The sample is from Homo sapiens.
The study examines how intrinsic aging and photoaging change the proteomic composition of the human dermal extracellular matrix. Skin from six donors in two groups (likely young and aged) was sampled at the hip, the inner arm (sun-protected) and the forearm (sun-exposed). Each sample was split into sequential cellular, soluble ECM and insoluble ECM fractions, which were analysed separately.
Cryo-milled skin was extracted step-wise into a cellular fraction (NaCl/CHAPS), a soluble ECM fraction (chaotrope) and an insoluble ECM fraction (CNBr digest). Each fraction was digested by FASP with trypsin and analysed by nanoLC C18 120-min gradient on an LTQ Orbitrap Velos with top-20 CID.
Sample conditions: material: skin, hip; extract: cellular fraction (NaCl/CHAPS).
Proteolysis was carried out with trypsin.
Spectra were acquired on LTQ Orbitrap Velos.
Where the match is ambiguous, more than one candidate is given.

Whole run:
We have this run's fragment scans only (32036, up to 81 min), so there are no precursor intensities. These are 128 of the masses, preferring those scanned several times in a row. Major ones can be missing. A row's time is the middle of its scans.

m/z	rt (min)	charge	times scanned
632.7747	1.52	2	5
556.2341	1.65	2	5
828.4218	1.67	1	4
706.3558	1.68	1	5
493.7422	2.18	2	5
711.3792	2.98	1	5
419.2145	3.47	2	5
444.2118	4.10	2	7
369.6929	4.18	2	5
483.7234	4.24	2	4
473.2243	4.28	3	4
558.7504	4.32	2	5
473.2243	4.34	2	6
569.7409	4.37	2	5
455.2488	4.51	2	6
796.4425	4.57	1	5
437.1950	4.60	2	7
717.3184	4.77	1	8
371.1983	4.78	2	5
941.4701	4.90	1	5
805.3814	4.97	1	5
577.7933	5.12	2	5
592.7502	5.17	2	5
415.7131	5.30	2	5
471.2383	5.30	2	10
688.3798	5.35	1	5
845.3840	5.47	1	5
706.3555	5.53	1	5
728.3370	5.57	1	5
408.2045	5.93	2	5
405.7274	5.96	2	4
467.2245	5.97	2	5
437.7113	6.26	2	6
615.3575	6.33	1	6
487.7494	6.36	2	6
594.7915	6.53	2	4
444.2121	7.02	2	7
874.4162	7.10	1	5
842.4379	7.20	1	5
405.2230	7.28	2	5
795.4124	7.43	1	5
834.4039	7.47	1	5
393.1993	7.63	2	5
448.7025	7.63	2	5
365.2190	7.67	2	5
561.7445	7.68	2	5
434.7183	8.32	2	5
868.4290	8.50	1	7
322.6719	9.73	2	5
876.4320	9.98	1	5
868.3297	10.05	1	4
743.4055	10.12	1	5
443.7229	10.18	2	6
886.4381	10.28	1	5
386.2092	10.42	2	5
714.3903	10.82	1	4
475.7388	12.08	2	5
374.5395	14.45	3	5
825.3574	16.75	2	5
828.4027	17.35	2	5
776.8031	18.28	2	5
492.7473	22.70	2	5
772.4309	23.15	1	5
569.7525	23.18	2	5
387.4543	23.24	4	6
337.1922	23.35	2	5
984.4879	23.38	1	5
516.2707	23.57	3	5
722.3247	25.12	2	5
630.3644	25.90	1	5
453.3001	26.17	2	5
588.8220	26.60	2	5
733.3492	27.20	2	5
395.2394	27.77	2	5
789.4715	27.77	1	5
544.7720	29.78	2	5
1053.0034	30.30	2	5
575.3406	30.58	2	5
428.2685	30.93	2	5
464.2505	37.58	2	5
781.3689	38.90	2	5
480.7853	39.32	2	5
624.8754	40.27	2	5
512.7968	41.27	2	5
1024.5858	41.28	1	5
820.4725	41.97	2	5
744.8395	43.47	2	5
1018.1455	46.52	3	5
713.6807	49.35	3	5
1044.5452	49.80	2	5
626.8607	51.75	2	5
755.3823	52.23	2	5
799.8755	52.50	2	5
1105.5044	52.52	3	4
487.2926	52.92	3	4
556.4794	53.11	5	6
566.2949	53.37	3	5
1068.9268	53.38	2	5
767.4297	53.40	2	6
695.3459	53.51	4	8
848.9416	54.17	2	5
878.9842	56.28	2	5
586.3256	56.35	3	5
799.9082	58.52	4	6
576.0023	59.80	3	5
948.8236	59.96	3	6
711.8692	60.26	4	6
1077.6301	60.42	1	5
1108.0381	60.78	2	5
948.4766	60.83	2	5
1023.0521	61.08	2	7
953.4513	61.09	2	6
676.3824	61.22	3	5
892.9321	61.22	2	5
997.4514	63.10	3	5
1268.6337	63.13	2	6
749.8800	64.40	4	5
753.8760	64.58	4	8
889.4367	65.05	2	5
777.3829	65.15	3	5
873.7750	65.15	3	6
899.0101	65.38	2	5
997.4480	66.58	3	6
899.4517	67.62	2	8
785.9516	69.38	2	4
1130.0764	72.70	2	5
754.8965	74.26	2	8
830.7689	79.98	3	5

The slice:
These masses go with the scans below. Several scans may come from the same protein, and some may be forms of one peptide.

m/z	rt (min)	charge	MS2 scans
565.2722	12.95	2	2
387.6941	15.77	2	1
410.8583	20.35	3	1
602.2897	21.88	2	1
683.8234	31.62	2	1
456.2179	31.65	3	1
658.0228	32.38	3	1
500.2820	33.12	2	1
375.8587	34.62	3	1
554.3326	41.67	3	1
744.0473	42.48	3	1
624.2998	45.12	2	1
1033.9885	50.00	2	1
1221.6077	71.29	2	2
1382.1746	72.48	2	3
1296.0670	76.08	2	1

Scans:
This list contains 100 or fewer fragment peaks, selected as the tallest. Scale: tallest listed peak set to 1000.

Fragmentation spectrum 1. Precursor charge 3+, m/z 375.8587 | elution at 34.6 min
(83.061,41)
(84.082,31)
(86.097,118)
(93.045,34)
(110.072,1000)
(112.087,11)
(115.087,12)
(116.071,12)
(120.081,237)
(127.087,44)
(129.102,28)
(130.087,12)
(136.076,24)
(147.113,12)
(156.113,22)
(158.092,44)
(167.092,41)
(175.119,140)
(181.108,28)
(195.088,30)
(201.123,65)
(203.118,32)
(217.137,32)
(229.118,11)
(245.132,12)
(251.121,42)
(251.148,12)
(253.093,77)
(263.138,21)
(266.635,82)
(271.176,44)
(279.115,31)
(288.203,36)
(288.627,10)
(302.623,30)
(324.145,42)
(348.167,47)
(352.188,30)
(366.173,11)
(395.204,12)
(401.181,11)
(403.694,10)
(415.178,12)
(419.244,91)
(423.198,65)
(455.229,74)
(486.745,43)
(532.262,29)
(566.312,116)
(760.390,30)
Hits: {"HDLGHFMLR": 0.99}
From: Flavin reductase (NADPH) (BLVRB, P30043)
Assigned peaks: 175.119 = y1, 288.203 = y2, 419.244 = y3, 566.312 = y4, 352.188 = y5 2+, 760.390 = y6, 253.093 = b2, 366.173 = b3, 423.198 = b4, 158.092 = y1-NH3, 271.176 = y2-NH3, 348.167 = b3-H2O, 395.204 = a4, 167.092 = internal GH-CO, 195.088 = internal GH, 201.123 = internal DL-CO, 217.137 = internal ML-CO, 229.118 = internal DL, 245.132 = internal ML, 251.121 = internal FM-CO, 279.115 = internal FM, 86.097 = immonium L/I, 110.072 = immonium H, 112.087 = immonium R-NH3, 120.081 = immonium F

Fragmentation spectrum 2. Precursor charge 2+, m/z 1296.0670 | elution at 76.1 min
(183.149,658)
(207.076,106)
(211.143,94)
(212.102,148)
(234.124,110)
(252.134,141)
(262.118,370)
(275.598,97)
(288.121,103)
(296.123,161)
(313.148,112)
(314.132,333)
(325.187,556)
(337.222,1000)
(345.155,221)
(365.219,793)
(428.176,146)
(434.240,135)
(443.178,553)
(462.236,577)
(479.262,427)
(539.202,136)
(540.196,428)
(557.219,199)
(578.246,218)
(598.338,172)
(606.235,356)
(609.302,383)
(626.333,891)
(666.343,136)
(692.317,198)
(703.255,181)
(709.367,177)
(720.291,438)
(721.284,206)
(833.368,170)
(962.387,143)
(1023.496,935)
Hits: {"NPTDEYLEGMMSEAPGPINFTMF": 0.90}
From: Myosin regulatory light polypeptide 9 (MYL9, P24844)
Assigned peaks: 1023.496 = y9, 212.102 = b2, 313.148 = b3, 428.176 = b4, 557.219 = b5, 720.291 = b6, 833.368 = b7, 296.123 = b3-NH3, 539.202 = b5-H2O, 540.196 = b5-NH3, 703.255 = b6-NH3, 252.134 = internal PGP, 288.121 = internal SEA, 314.132 = internal PTD, 325.187 = internal PIN, 365.219 = internal PGPI, 443.178 = internal PTDE, 479.262 = internal PGPIN, 606.235 = internal PTDEY, 626.333 = internal PGPINF

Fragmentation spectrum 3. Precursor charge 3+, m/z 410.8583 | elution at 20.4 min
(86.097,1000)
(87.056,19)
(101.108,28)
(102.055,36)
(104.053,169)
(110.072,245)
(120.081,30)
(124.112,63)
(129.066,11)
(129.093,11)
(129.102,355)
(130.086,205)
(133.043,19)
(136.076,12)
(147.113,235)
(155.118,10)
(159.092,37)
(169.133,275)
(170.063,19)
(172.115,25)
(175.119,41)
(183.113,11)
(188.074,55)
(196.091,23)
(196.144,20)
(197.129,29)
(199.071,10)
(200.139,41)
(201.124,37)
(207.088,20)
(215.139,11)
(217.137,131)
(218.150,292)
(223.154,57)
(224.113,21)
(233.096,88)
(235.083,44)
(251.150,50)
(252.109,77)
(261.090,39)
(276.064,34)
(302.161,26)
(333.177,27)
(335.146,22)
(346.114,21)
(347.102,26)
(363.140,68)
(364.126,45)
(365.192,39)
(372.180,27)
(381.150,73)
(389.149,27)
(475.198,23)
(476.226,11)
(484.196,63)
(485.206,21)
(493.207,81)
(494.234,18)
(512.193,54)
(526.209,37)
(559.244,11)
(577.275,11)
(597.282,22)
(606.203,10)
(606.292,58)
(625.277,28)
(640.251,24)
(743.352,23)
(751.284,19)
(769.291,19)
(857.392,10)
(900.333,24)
Hits: {"IMENHIC[+57.0215]DAK": 0.99}
From: Tryptase beta-2 (TPSB2, P20231) (or a close relative)
Assigned peaks: 147.113 = y1, 218.150 = y2, 333.177 = y3, 493.207 = y4, 606.292 = y5, 743.352 = y6, 372.180 = y6 2+, 857.392 = y7, 559.244 = y9 2+, 625.277 = b5, 129.102 = y1-H2O, 130.086 = y1-NH3, 200.139 = y2-H2O, 201.124 = y2-NH3, 475.198 = y4-H2O, 485.206 = y8-NH3 2+, 217.137 = a2, 597.282 = a5, 223.154 = internal HI-CO, 224.113 = internal NH-CO, 233.096 = internal ME-CO, 251.150 = internal HI, 252.109 = internal NH, 261.090 = internal ME, 276.064 = internal C[+57.0215]D, 347.102 = internal C[+57.0215]DA, 363.140 = internal ENH-H2O, 365.192 = internal NHI, 381.150 = internal ENH, 389.149 = internal IC[+57.0215]D, 494.234 = internal ENHI, 512.193 = internal MENH, 526.209 = internal HIC[+57.0215]D, 86.097 = immonium L/I, 87.056 = immonium N, 101.108 = immonium K, 102.055 = immonium E, 104.053 = immonium M, 110.072 = immonium H, 133.043 = immonium C(cam)

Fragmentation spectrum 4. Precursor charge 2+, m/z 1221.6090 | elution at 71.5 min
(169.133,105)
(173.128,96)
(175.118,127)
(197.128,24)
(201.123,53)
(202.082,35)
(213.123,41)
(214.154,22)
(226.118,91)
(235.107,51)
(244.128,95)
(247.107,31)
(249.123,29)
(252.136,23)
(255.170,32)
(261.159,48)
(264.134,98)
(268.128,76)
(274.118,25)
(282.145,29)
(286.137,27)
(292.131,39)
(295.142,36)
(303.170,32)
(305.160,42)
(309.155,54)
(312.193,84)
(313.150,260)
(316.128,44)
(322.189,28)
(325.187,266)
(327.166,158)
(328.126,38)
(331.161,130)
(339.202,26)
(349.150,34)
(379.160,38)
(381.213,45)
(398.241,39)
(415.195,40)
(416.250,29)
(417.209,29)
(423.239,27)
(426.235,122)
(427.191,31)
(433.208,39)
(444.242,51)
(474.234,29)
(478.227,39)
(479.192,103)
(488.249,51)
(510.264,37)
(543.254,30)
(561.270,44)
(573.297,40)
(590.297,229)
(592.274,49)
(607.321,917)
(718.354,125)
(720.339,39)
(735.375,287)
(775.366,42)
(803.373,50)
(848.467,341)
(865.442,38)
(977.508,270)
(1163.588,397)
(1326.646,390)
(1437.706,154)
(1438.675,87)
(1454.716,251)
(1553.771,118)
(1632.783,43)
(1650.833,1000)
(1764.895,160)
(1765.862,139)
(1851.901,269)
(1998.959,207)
Hits: {"SGVSLFSNPVQYWEIQPSTFR": 0.99}
From: Decorin (DCN, P07585)
Assigned peaks: 175.118 = y1, 322.189 = y2, 423.239 = y3, 510.264 = y4, 607.321 = y5, 735.375 = y6, 848.467 = y7, 977.508 = y8, 1163.588 = y9, 1326.646 = y10, 1454.716 = y11, 1553.771 = y12, 1650.833 = y13, 1764.895 = y14, 1851.901 = y15, 1998.959 = y16, 244.128 = b3, 331.161 = b4, 444.242 = b5, 305.160 = y2-NH3, 590.297 = y5-NH3, 718.354 = y6-NH3, 1437.706 = y11-NH3, 226.118 = b3-H2O, 313.150 = b4-H2O, 426.235 = b5-H2O, 573.297 = b6-H2O, 775.366 = b8-NH3, 416.250 = a5, 169.133 = internal PV-CO, 173.128 = internal SL-CO, 197.128 = internal PV, 201.123 = internal SL, 202.082 = internal SN, 235.107 = internal FS, 249.123 = internal TF, 261.159 = internal LF, 264.134 = internal QY-CO, 268.128 = internal PST-H2O, 286.137 = internal PST, 292.131 = internal QY, 316.128 = internal WE, 325.187 = internal PVQ, 339.202 = internal IQP, 349.150 = internal FSN, 433.208 = internal PSTF, 479.192 = internal YWE, 488.249 = internal PVQY, 592.274 = internal YWEI, 803.373 = internal PVQYWE

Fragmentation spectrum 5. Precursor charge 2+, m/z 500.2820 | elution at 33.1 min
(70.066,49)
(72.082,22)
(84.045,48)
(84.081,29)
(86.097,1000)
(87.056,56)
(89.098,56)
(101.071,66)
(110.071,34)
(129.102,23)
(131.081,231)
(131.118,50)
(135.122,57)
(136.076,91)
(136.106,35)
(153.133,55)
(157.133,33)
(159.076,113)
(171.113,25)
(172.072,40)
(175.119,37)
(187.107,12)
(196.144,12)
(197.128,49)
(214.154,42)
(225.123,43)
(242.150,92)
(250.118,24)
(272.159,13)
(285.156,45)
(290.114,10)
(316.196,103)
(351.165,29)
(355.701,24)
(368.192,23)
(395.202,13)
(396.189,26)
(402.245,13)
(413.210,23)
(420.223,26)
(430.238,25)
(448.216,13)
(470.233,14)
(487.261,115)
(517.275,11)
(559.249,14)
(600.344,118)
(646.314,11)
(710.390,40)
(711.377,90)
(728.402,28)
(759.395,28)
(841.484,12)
Hits: {"SAIQLGNYK[+6.0201]": 0.99}
From: Decorin (DCN, P07585)
Assigned peaks: 153.133 = y1, 316.196 = y2, 430.238 = y3, 487.261 = y4, 600.344 = y5, 728.402 = y6, 841.484 = y7, 159.076 = b2, 272.159 = b3, 135.122 = y1-H2O, 136.106 = y1-NH3, 413.210 = y3-NH3, 470.233 = y4-NH3, 711.377 = y6-NH3, 131.081 = a2, 171.113 = internal LG, 172.072 = internal GN, 214.154 = internal IQ-CO, 242.150 = internal IQ, 285.156 = internal LGN, 448.216 = internal LGNY, 84.045 = immonium Q-NH3, 86.097 = immonium L/I, 87.056 = immonium N, 101.071 = immonium Q, 136.076 = immonium Y

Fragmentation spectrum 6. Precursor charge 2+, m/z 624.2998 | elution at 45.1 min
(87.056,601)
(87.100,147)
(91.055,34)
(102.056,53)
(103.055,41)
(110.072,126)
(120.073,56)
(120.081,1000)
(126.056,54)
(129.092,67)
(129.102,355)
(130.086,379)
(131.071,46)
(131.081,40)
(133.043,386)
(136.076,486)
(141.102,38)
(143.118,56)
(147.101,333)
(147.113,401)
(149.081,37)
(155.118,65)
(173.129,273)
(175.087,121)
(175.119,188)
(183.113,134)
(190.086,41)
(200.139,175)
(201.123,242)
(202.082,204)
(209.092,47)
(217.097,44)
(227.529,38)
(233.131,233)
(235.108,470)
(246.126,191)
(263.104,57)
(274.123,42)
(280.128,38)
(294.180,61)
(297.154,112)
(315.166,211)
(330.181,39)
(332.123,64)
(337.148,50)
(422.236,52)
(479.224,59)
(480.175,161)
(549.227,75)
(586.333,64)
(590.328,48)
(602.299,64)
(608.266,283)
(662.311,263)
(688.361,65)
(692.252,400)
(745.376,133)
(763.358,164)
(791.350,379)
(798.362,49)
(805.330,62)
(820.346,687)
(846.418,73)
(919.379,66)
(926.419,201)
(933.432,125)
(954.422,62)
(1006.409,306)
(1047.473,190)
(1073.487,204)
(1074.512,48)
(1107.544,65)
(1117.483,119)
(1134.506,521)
Hits: {"ISNIPDEYFK + a sodium ion in place of a proton (+21.982 Da) (site open)": 0.90}
From: Lumican (LUM, P51884)
Assigned peaks: 147.113 = y1, 294.180 = y2, 608.266 = y4, 820.346 = y6, 933.432 = y7, 1047.473 = y8, 1134.506 = y9, 201.123 = b2, 315.166 = b3, 791.350 = b7, 954.422 = b8, 129.102 = y1-H2O, 130.086 = y1-NH3, 1117.483 = y9-NH3, 183.113 = b2-H2O, 297.154 = b3-H2O, 173.129 = a2, 763.358 = a7, 926.419 = a8, 202.082 = internal SN, 87.056 = immonium N, 120.081 = immonium F, 136.076 = immonium Y

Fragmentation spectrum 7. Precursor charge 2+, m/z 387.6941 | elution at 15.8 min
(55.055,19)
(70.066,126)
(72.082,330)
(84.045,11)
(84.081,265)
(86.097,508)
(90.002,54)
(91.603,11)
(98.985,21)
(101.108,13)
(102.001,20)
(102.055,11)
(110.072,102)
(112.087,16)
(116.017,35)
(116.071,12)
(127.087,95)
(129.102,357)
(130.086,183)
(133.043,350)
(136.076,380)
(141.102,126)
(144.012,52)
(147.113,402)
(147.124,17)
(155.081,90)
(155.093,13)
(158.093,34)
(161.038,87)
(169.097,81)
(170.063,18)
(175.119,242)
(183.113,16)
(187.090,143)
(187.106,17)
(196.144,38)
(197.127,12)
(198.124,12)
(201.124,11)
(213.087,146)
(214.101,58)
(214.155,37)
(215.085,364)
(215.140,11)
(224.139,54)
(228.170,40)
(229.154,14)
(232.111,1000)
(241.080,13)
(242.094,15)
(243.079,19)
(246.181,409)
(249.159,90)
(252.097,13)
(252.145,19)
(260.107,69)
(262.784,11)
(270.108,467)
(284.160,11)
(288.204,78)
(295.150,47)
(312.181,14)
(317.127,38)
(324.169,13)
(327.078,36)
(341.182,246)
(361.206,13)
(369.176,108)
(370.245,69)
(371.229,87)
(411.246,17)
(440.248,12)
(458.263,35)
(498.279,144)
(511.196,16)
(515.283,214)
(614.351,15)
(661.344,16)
Hits: {"C[+57.0215]VGPDVK": 0.99}
From: Tryptase beta-2 (TPSB2, P20231) (or a close relative)
Assigned peaks: 147.113 = y1, 246.181 = y2, 361.206 = y3, 458.263 = y4, 515.283 = y5, 614.351 = y6, 260.107 = b2, 317.127 = b3, 129.102 = y1-H2O, 130.086 = y1-NH3, 228.170 = y2-H2O, 229.154 = y2-NH3, 440.248 = y4-H2O, 242.094 = b2-H2O, 511.196 = b5-H2O, 133.043 = a1, 232.111 = a2, 270.108 = internal GPD, 369.176 = internal VGPD, 70.066 = immonium P, 72.082 = immonium V, 84.081 = immonium K-NH3, 101.108 = immonium K

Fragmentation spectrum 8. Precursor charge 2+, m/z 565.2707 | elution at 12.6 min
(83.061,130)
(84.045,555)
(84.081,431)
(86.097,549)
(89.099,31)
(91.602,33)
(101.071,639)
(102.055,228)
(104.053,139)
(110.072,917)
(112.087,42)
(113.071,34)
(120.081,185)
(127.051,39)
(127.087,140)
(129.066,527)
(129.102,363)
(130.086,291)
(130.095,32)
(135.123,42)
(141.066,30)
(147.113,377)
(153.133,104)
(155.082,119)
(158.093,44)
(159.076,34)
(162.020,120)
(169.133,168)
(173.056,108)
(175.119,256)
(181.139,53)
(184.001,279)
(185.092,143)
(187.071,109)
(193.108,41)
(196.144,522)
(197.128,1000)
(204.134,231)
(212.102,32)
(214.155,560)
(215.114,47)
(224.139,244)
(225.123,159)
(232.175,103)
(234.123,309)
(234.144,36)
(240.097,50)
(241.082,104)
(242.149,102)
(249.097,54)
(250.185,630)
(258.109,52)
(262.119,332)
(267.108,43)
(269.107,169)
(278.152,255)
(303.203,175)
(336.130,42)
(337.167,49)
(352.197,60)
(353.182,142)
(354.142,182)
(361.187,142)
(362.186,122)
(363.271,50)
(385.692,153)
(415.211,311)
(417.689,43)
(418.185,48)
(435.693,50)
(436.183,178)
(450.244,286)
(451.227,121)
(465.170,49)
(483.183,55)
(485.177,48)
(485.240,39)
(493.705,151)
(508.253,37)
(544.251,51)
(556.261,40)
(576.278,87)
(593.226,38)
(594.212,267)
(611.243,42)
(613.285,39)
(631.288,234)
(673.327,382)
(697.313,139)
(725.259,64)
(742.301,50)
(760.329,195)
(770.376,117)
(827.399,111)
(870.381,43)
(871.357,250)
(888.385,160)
Hits: {"QIQESEHMK": 0.99}
From: Myosin light chain kinase, smooth muscle (MYLK, Q15746)
Assigned peaks: 147.113 = y1, 278.152 = y2, 415.211 = y3, 544.251 = y4, 631.288 = y5, 760.329 = y6, 888.385 = y7, 242.149 = b2, 129.102 = y1-H2O, 130.086 = y1-NH3, 870.381 = y7-H2O, 871.357 = y7-NH3, 435.693 = y7-H2O 2+, 436.183 = y7-NH3 2+, 224.139 = b2-H2O, 225.123 = b2-NH3, 352.197 = b3-H2O, 353.182 = b3-NH3, 697.313 = b6-H2O, 417.689 = b7-H2O 2+, 418.185 = b7-NH3 2+, 101.071 = a1, 214.155 = a2, 556.261 = parent-H2O 2+, 336.130 = internal SEH-H2O, 354.142 = internal SEH, 483.183 = internal ESEH, 485.177 = internal SEHM, 84.045 = immonium E-H2O, 84.081 = immonium K-NH3, 86.097 = immonium L/I, 102.055 = immonium E, 104.053 = immonium M, 110.072 = immonium H

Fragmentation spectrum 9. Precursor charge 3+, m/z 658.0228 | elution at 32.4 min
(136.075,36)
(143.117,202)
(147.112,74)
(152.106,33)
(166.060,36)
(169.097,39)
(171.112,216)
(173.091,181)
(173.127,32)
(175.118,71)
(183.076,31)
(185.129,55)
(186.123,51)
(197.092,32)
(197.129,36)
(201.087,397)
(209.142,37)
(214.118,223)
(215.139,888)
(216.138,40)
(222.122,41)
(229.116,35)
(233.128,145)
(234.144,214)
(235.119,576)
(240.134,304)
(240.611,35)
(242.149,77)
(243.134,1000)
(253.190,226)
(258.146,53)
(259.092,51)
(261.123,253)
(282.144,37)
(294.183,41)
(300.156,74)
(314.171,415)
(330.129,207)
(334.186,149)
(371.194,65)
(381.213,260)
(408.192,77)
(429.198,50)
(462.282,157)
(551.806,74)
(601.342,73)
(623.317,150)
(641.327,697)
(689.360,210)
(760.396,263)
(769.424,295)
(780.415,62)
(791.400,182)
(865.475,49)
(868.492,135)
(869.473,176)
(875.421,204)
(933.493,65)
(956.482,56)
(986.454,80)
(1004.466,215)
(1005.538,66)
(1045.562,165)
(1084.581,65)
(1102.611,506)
Hits: {"LEAVAEEKPHVKPYFSK": 0.99}
From: Myosin light chain kinase, smooth muscle (MYLK, Q15746)
Assigned peaks: 147.112 = y1, 234.144 = y2, 381.213 = y3, 641.327 = y5, 769.424 = y6, 868.492 = y7, 1102.611 = y9, 551.806 = y9 2+, 780.415 = y13 2+, 243.134 = b2, 314.171 = b3, 623.317 = y5-H2O, 215.139 = a2, 143.117 = internal AV-CO, 171.112 = internal AV, 173.091 = internal EA-CO, 183.076 = internal EA-H2O, 201.087 = internal EA, 233.128 = internal PY-CO, 235.119 = internal PH, 240.134 = internal EK-H2O, 242.149 = internal AVA, 258.146 = internal EK, 259.092 = internal EE, 261.123 = internal PY, 282.144 = internal EAV-H2O, 300.156 = internal EAV, 330.129 = internal AEE, 334.186 = internal PHV, 371.194 = internal EAVA, 408.192 = internal PYF, 429.198 = internal VAEE, 462.282 = internal KPHV, 136.075 = immonium Y

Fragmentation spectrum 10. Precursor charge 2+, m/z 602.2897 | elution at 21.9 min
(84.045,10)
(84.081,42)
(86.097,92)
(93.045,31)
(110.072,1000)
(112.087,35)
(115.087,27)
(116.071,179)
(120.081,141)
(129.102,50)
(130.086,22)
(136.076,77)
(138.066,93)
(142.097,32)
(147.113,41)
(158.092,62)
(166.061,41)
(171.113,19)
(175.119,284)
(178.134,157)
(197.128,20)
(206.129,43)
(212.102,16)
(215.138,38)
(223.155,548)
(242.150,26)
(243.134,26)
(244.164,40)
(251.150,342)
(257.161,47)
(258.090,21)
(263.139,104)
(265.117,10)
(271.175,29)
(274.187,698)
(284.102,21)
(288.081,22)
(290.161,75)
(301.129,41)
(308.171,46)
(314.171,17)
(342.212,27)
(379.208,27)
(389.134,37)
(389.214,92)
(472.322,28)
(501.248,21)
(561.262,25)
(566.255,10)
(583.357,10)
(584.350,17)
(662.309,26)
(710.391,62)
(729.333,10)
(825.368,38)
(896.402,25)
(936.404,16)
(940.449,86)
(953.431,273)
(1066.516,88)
Hits: {"HLGAYTGDDVR": 0.99}
From: Tryptase beta-2 (TPSB2, P20231) (or a close relative)
Assigned peaks: 175.119 = y1, 274.187 = y2, 389.214 = y3, 561.262 = y5, 662.309 = y6, 825.368 = y7, 896.402 = y8, 953.431 = y9, 1066.516 = y10, 251.150 = b2, 308.171 = b3, 379.208 = b4, 158.092 = y1-NH3, 257.161 = y2-NH3, 936.404 = y9-NH3, 290.161 = b3-H2O, 223.155 = a2, 171.113 = internal LG, 242.150 = internal LGA, 265.117 = internal YT, 288.081 = internal GDD, 86.097 = immonium L/I, 110.072 = immonium H, 112.087 = immonium R-NH3, 136.076 = immonium Y

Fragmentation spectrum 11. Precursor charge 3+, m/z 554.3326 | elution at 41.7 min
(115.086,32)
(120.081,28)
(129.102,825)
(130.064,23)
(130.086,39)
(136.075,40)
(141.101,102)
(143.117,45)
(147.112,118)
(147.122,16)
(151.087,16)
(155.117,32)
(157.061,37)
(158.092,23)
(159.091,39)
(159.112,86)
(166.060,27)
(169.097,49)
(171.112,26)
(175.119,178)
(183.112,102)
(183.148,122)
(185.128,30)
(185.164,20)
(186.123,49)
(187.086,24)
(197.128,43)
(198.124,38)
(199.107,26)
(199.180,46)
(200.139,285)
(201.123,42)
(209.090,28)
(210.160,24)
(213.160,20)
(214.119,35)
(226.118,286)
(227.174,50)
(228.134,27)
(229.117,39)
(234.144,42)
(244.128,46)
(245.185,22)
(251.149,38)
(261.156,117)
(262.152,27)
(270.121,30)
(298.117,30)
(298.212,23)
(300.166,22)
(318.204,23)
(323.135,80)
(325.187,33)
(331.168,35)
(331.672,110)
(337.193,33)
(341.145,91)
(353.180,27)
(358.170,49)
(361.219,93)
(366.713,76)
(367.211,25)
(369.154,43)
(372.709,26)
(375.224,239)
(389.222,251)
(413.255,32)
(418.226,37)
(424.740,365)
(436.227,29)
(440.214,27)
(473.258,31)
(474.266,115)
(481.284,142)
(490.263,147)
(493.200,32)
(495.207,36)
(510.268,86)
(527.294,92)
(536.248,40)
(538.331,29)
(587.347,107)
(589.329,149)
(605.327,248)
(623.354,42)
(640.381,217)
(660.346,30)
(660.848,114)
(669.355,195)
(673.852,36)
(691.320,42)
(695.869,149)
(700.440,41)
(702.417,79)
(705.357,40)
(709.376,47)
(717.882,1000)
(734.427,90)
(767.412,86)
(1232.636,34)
Hits: {"NLK[+57.0215]NLHALILVNNK": 0.85, "another sequence or form": 0.15}
From: Decorin (DCN, P07585)
Assigned peaks: 147.112 = y1, 261.156 = y2, 474.266 = y4, 587.347 = y5, 700.440 = y6, 228.134 = b2, 413.255 = b3, 527.294 = b4, 640.381 = b5, 389.222 = b6 2+, 424.740 = b7 2+, 481.284 = b8 2+, 129.102 = y1-H2O, 130.086 = y1-NH3, 244.128 = y2-NH3, 358.170 = y3-NH3, 198.124 = b3-H2O 2+, 510.268 = b4-NH3, 623.354 = b5-NH3, 200.139 = a2, 298.212 = internal ALI

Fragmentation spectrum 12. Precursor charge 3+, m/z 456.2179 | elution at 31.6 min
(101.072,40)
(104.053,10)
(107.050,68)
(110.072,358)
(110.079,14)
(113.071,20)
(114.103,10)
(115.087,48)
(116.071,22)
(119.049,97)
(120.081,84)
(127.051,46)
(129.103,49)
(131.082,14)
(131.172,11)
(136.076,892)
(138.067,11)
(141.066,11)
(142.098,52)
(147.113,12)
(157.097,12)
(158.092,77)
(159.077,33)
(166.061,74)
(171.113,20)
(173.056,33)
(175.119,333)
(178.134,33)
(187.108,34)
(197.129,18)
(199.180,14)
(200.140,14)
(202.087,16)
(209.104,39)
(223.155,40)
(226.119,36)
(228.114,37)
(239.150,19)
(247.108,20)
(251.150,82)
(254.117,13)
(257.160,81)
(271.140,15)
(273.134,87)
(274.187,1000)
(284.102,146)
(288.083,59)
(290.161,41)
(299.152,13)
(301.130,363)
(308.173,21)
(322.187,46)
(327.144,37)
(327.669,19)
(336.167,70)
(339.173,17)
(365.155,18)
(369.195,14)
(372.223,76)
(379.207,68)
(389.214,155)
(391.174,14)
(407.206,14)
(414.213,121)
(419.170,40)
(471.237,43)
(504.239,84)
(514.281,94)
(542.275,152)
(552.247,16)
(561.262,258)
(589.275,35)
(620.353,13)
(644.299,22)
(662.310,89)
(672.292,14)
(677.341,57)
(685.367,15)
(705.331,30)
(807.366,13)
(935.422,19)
Compared with scan 10, this peptide measures about 163.07 Da heavier. Shared peaks include that scan's y1, y2, y3, y5 and y6. Moved by the same mass: scan 10's b2 to 414.213 (b3 here), b3 to 471.237 (b4 here), b4 to 542.275 (b5 here).
Hits: {"YHLGAYTGDDVR": 0.99}
From: Tryptase beta-2 (TPSB2, P20231) (or a close relative)
Assigned peaks: 175.119 = y1, 274.187 = y2, 389.214 = y3, 504.239 = y4, 561.262 = y5, 662.310 = y6, 301.130 = b2, 414.213 = b3, 471.237 = b4, 542.275 = b5, 705.331 = b6, 158.092 = y1-NH3, 257.160 = y2-NH3, 644.299 = y6-H2O, 807.366 = y7-H2O, 935.422 = y9-H2O, 273.134 = a2, 677.341 = a6, 131.082 = internal TG-CO, 141.066 = internal TG-H2O, 159.077 = internal TG, 171.113 = internal LG, 173.056 = internal GD, 223.155 = internal HL-CO, 251.150 = internal HL, 288.083 = internal GDD, 308.173 = internal HLG, 379.207 = internal HLGA, 110.072 = immonium H, 136.076 = immonium Y

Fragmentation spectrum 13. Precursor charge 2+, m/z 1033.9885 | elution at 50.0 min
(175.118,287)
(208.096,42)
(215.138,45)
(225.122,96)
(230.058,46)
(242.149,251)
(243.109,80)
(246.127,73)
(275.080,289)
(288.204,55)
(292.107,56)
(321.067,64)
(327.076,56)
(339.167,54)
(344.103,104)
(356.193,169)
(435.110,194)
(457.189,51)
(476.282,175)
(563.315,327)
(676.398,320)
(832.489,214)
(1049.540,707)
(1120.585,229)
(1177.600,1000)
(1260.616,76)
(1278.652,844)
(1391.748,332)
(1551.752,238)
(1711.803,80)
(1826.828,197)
Hits: {"LQNC[+57.0215]C[+57.0215]LTGAGC[+57.0215]GVLSSTLR": 0.99}
From: Ribonuclease inhibitor (RNH1, P13489)
Assigned peaks: 175.118 = y1, 288.204 = y2, 476.282 = y4, 563.315 = y5, 676.398 = y6, 832.489 = y8, 1049.540 = y10, 1120.585 = y11, 1177.600 = y12, 1278.652 = y13, 1391.748 = y14, 1551.752 = y15, 1711.803 = y16, 242.149 = b2, 356.193 = b3, 225.122 = b2-NH3, 339.167 = b3-NH3, 215.138 = internal LT, 243.109 = internal QN, 275.080 = internal NC[+57.0215], 321.067 = internal C[+57.0215]C[+57.0215], 435.110 = internal NC[+57.0215]C[+57.0215]

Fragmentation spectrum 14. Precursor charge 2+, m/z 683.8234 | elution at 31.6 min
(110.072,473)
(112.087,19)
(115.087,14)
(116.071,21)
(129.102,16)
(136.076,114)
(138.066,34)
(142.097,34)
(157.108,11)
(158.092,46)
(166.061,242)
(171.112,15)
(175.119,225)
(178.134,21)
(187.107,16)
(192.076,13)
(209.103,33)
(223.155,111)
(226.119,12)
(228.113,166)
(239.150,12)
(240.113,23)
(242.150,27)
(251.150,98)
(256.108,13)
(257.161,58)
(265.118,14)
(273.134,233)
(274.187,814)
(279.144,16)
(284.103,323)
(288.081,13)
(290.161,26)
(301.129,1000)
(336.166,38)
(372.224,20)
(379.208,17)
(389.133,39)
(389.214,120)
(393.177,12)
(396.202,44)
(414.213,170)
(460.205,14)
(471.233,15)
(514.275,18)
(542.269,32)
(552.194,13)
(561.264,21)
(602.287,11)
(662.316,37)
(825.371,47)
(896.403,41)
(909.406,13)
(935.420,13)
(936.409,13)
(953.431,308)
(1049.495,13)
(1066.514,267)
Same neutral mass as scan 12, at another charge and at about the same time. The peaks in common include that scan's b3, b4, b5, y1, y2, y3, y5 and y6.
Hits: {"YHLGAYTGDDVR": 0.99}
From: Tryptase beta-2 (TPSB2, P20231) (or a close relative)
Assigned peaks: 175.119 = y1, 274.187 = y2, 389.214 = y3, 561.264 = y5, 662.316 = y6, 825.371 = y7, 896.403 = y8, 953.431 = y9, 1066.514 = y10, 602.287 = y11 2+, 301.129 = b2, 414.213 = b3, 471.233 = b4, 542.269 = b5, 157.108 = y1-H2O, 158.092 = y1-NH3, 257.161 = y2-NH3, 935.420 = y9-H2O, 936.409 = y9-NH3, 1049.495 = y10-NH3, 396.202 = b3-H2O, 273.134 = a2, 514.275 = a5, 171.112 = internal LG, 223.155 = internal HL-CO, 242.150 = internal LGA, 251.150 = internal HL, 265.118 = internal YT, 288.081 = internal GDD, 379.208 = internal HLGA, 393.177 = internal GAYT, 110.072 = immonium H, 112.087 = immonium R-NH3, 136.076 = immonium Y

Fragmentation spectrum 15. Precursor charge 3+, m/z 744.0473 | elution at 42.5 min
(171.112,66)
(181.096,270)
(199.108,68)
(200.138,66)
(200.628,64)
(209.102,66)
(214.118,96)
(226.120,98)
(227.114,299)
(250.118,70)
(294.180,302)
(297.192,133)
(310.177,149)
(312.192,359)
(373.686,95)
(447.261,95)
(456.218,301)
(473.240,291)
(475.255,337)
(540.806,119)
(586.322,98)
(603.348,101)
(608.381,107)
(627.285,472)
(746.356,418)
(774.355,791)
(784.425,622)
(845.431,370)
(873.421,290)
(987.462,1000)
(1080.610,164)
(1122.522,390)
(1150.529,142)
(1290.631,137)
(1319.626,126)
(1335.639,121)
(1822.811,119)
Hits: {"SRPDNGFVNYPAKPTLYYK": 0.99}
From: Beta-2-glycoprotein 1 (APOH, P02749)
Assigned peaks: 310.177 = y2, 473.240 = y3, 586.322 = y4, 784.425 = y6, 1080.610 = y9, 540.806 = y9 2+, 456.218 = b4, 627.285 = b6, 774.355 = b7, 873.421 = b8, 987.462 = b9, 1150.529 = b10, 227.114 = b2-NH3, 746.356 = a7, 845.431 = a8, 171.112 = internal PT-CO, 181.096 = internal PT-H2O, 199.108 = internal PT, 200.138 = internal AK, 214.118 = internal VN, 294.180 = internal PTL-H2O, 297.192 = internal PAK, 312.192 = internal PTL, 475.255 = internal PTLY, 608.381 = internal PAKPTL

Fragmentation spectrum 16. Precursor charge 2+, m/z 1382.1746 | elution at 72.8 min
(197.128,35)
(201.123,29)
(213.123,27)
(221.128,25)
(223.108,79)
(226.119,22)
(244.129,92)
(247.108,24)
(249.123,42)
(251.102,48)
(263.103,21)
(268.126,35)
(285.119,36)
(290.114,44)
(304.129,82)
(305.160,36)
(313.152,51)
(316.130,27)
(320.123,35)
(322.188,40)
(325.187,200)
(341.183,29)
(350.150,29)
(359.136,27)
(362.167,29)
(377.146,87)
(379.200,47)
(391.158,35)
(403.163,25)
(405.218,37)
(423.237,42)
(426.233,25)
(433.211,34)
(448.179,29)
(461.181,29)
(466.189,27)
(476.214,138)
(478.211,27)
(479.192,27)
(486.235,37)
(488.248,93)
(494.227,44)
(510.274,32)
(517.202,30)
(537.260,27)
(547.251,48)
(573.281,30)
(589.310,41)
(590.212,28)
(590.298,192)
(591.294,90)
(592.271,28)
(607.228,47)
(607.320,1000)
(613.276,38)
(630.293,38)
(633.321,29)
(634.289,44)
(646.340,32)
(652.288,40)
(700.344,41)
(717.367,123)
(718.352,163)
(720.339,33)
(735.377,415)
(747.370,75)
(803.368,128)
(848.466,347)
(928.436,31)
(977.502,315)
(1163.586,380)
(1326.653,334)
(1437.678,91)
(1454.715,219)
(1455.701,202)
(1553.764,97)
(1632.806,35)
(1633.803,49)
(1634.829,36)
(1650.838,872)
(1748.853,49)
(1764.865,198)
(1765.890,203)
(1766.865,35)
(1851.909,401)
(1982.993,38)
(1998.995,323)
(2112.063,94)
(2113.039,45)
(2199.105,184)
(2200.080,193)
Against scan 4, this peptide measures about 321.13 Da heavier. Shared peaks include scan 4's y9, y10, y11, y12, y13, y14, y15 and y16. Moved by the same mass: scan 4's b4 to 652.288 (b7 here).
Hits: {"ASYSGVSLFSNPVQYWEIQPSTFR": 0.99}
From: Decorin (DCN, P07585)
Assigned peaks: 322.188 = y2, 423.237 = y3, 510.274 = y4, 607.320 = y5, 735.377 = y6, 848.466 = y7, 977.502 = y8, 1163.586 = y9, 1326.653 = y10, 1454.715 = y11, 1553.764 = y12, 1650.838 = y13, 1764.865 = y14, 1851.909 = y15, 1998.995 = y16, 2112.063 = y17, 2199.105 = y18, 466.189 = b5, 652.288 = b7, 1437.678 = b14, 305.160 = y2-NH3, 405.218 = y3-H2O, 589.310 = y5-H2O, 590.298 = y5-NH3, 717.367 = y6-H2O, 718.352 = y6-NH3, 1632.806 = y13-H2O, 1633.803 = y13-NH3, 304.129 = b3-H2O, 391.158 = b4-H2O, 448.179 = b5-H2O, 547.251 = b6-H2O, 634.289 = b7-H2O, 747.370 = b8-H2O, 197.128 = internal PV, 201.123 = internal SL, 221.128 = internal TF-CO, 223.108 = internal SY-CO, 226.119 = internal QP, 244.129 = internal SGV, 249.123 = internal TF, 251.102 = internal SY, 313.152 = internal QPS, 316.130 = internal WE, 325.187 = internal PVQ, 350.150 = internal YW, 426.233 = internal IQPS, 433.211 = internal PSTF, 461.181 = internal YWE-H2O, 478.211 = internal QYW, 479.192 = internal YWE, 488.248 = internal PVQY

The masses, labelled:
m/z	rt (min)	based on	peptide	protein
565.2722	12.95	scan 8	QIQESEHMK	MYLK
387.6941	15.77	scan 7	C[+57.0215]VGPDVK	TPSB2 (or a close relative)
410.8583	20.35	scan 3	IMENHIC[+57.0215]DAK	TPSB2 (or a close relative)
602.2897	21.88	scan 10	HLGAYTGDDVR	TPSB2 (or a close relative)
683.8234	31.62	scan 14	YHLGAYTGDDVR	TPSB2 (or a close relative)
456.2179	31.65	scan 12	YHLGAYTGDDVR	TPSB2 (or a close relative)
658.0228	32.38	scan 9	LEAVAEEKPHVKPYFSK	MYLK
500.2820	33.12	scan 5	SAIQLGNYK[+6.0201]	DCN
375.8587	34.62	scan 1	HDLGHFMLR	BLVRB
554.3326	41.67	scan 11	NLK[+57.0215]NLHALILVNNK	DCN
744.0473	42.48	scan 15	SRPDNGFVNYPAKPTLYYK	APOH
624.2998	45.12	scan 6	ISNIPDEYFK and a sodium ion in place of a proton (+21.982 Da), position not fixed by the fragments	LUM
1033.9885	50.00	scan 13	LQNC[+57.0215]C[+57.0215]LTGAGC[+57.0215]GVLSSTLR	RNH1
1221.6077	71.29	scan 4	SGVSLFSNPVQYWEIQPSTFR	DCN
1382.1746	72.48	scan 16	ASYSGVSLFSNPVQYWEIQPSTFR	DCN
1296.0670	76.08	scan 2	NPTDEYLEGMMSEAPGPINFTMF	MYL9

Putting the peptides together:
- Scans 3, 7, 10, 12 and 14: 4 peptides of Tryptase beta-2 (TPSB2, P20231). These scans cover residues 75-81 and 182-203 of its 275 residues. Each could also come from a close relative.
- Scans 4, 5, 11 and 16: 4 peptides of Decorin (DCN, P07585). These scans cover residues 103-116, 322-345 and 351-359 of its 359 residues.
- Scans 8 and 9: 2 peptides of Myosin light chain kinase, smooth muscle (MYLK, Q15746). These scans cover residues 1277-1285 and 1797-1813 of its 1914 residues.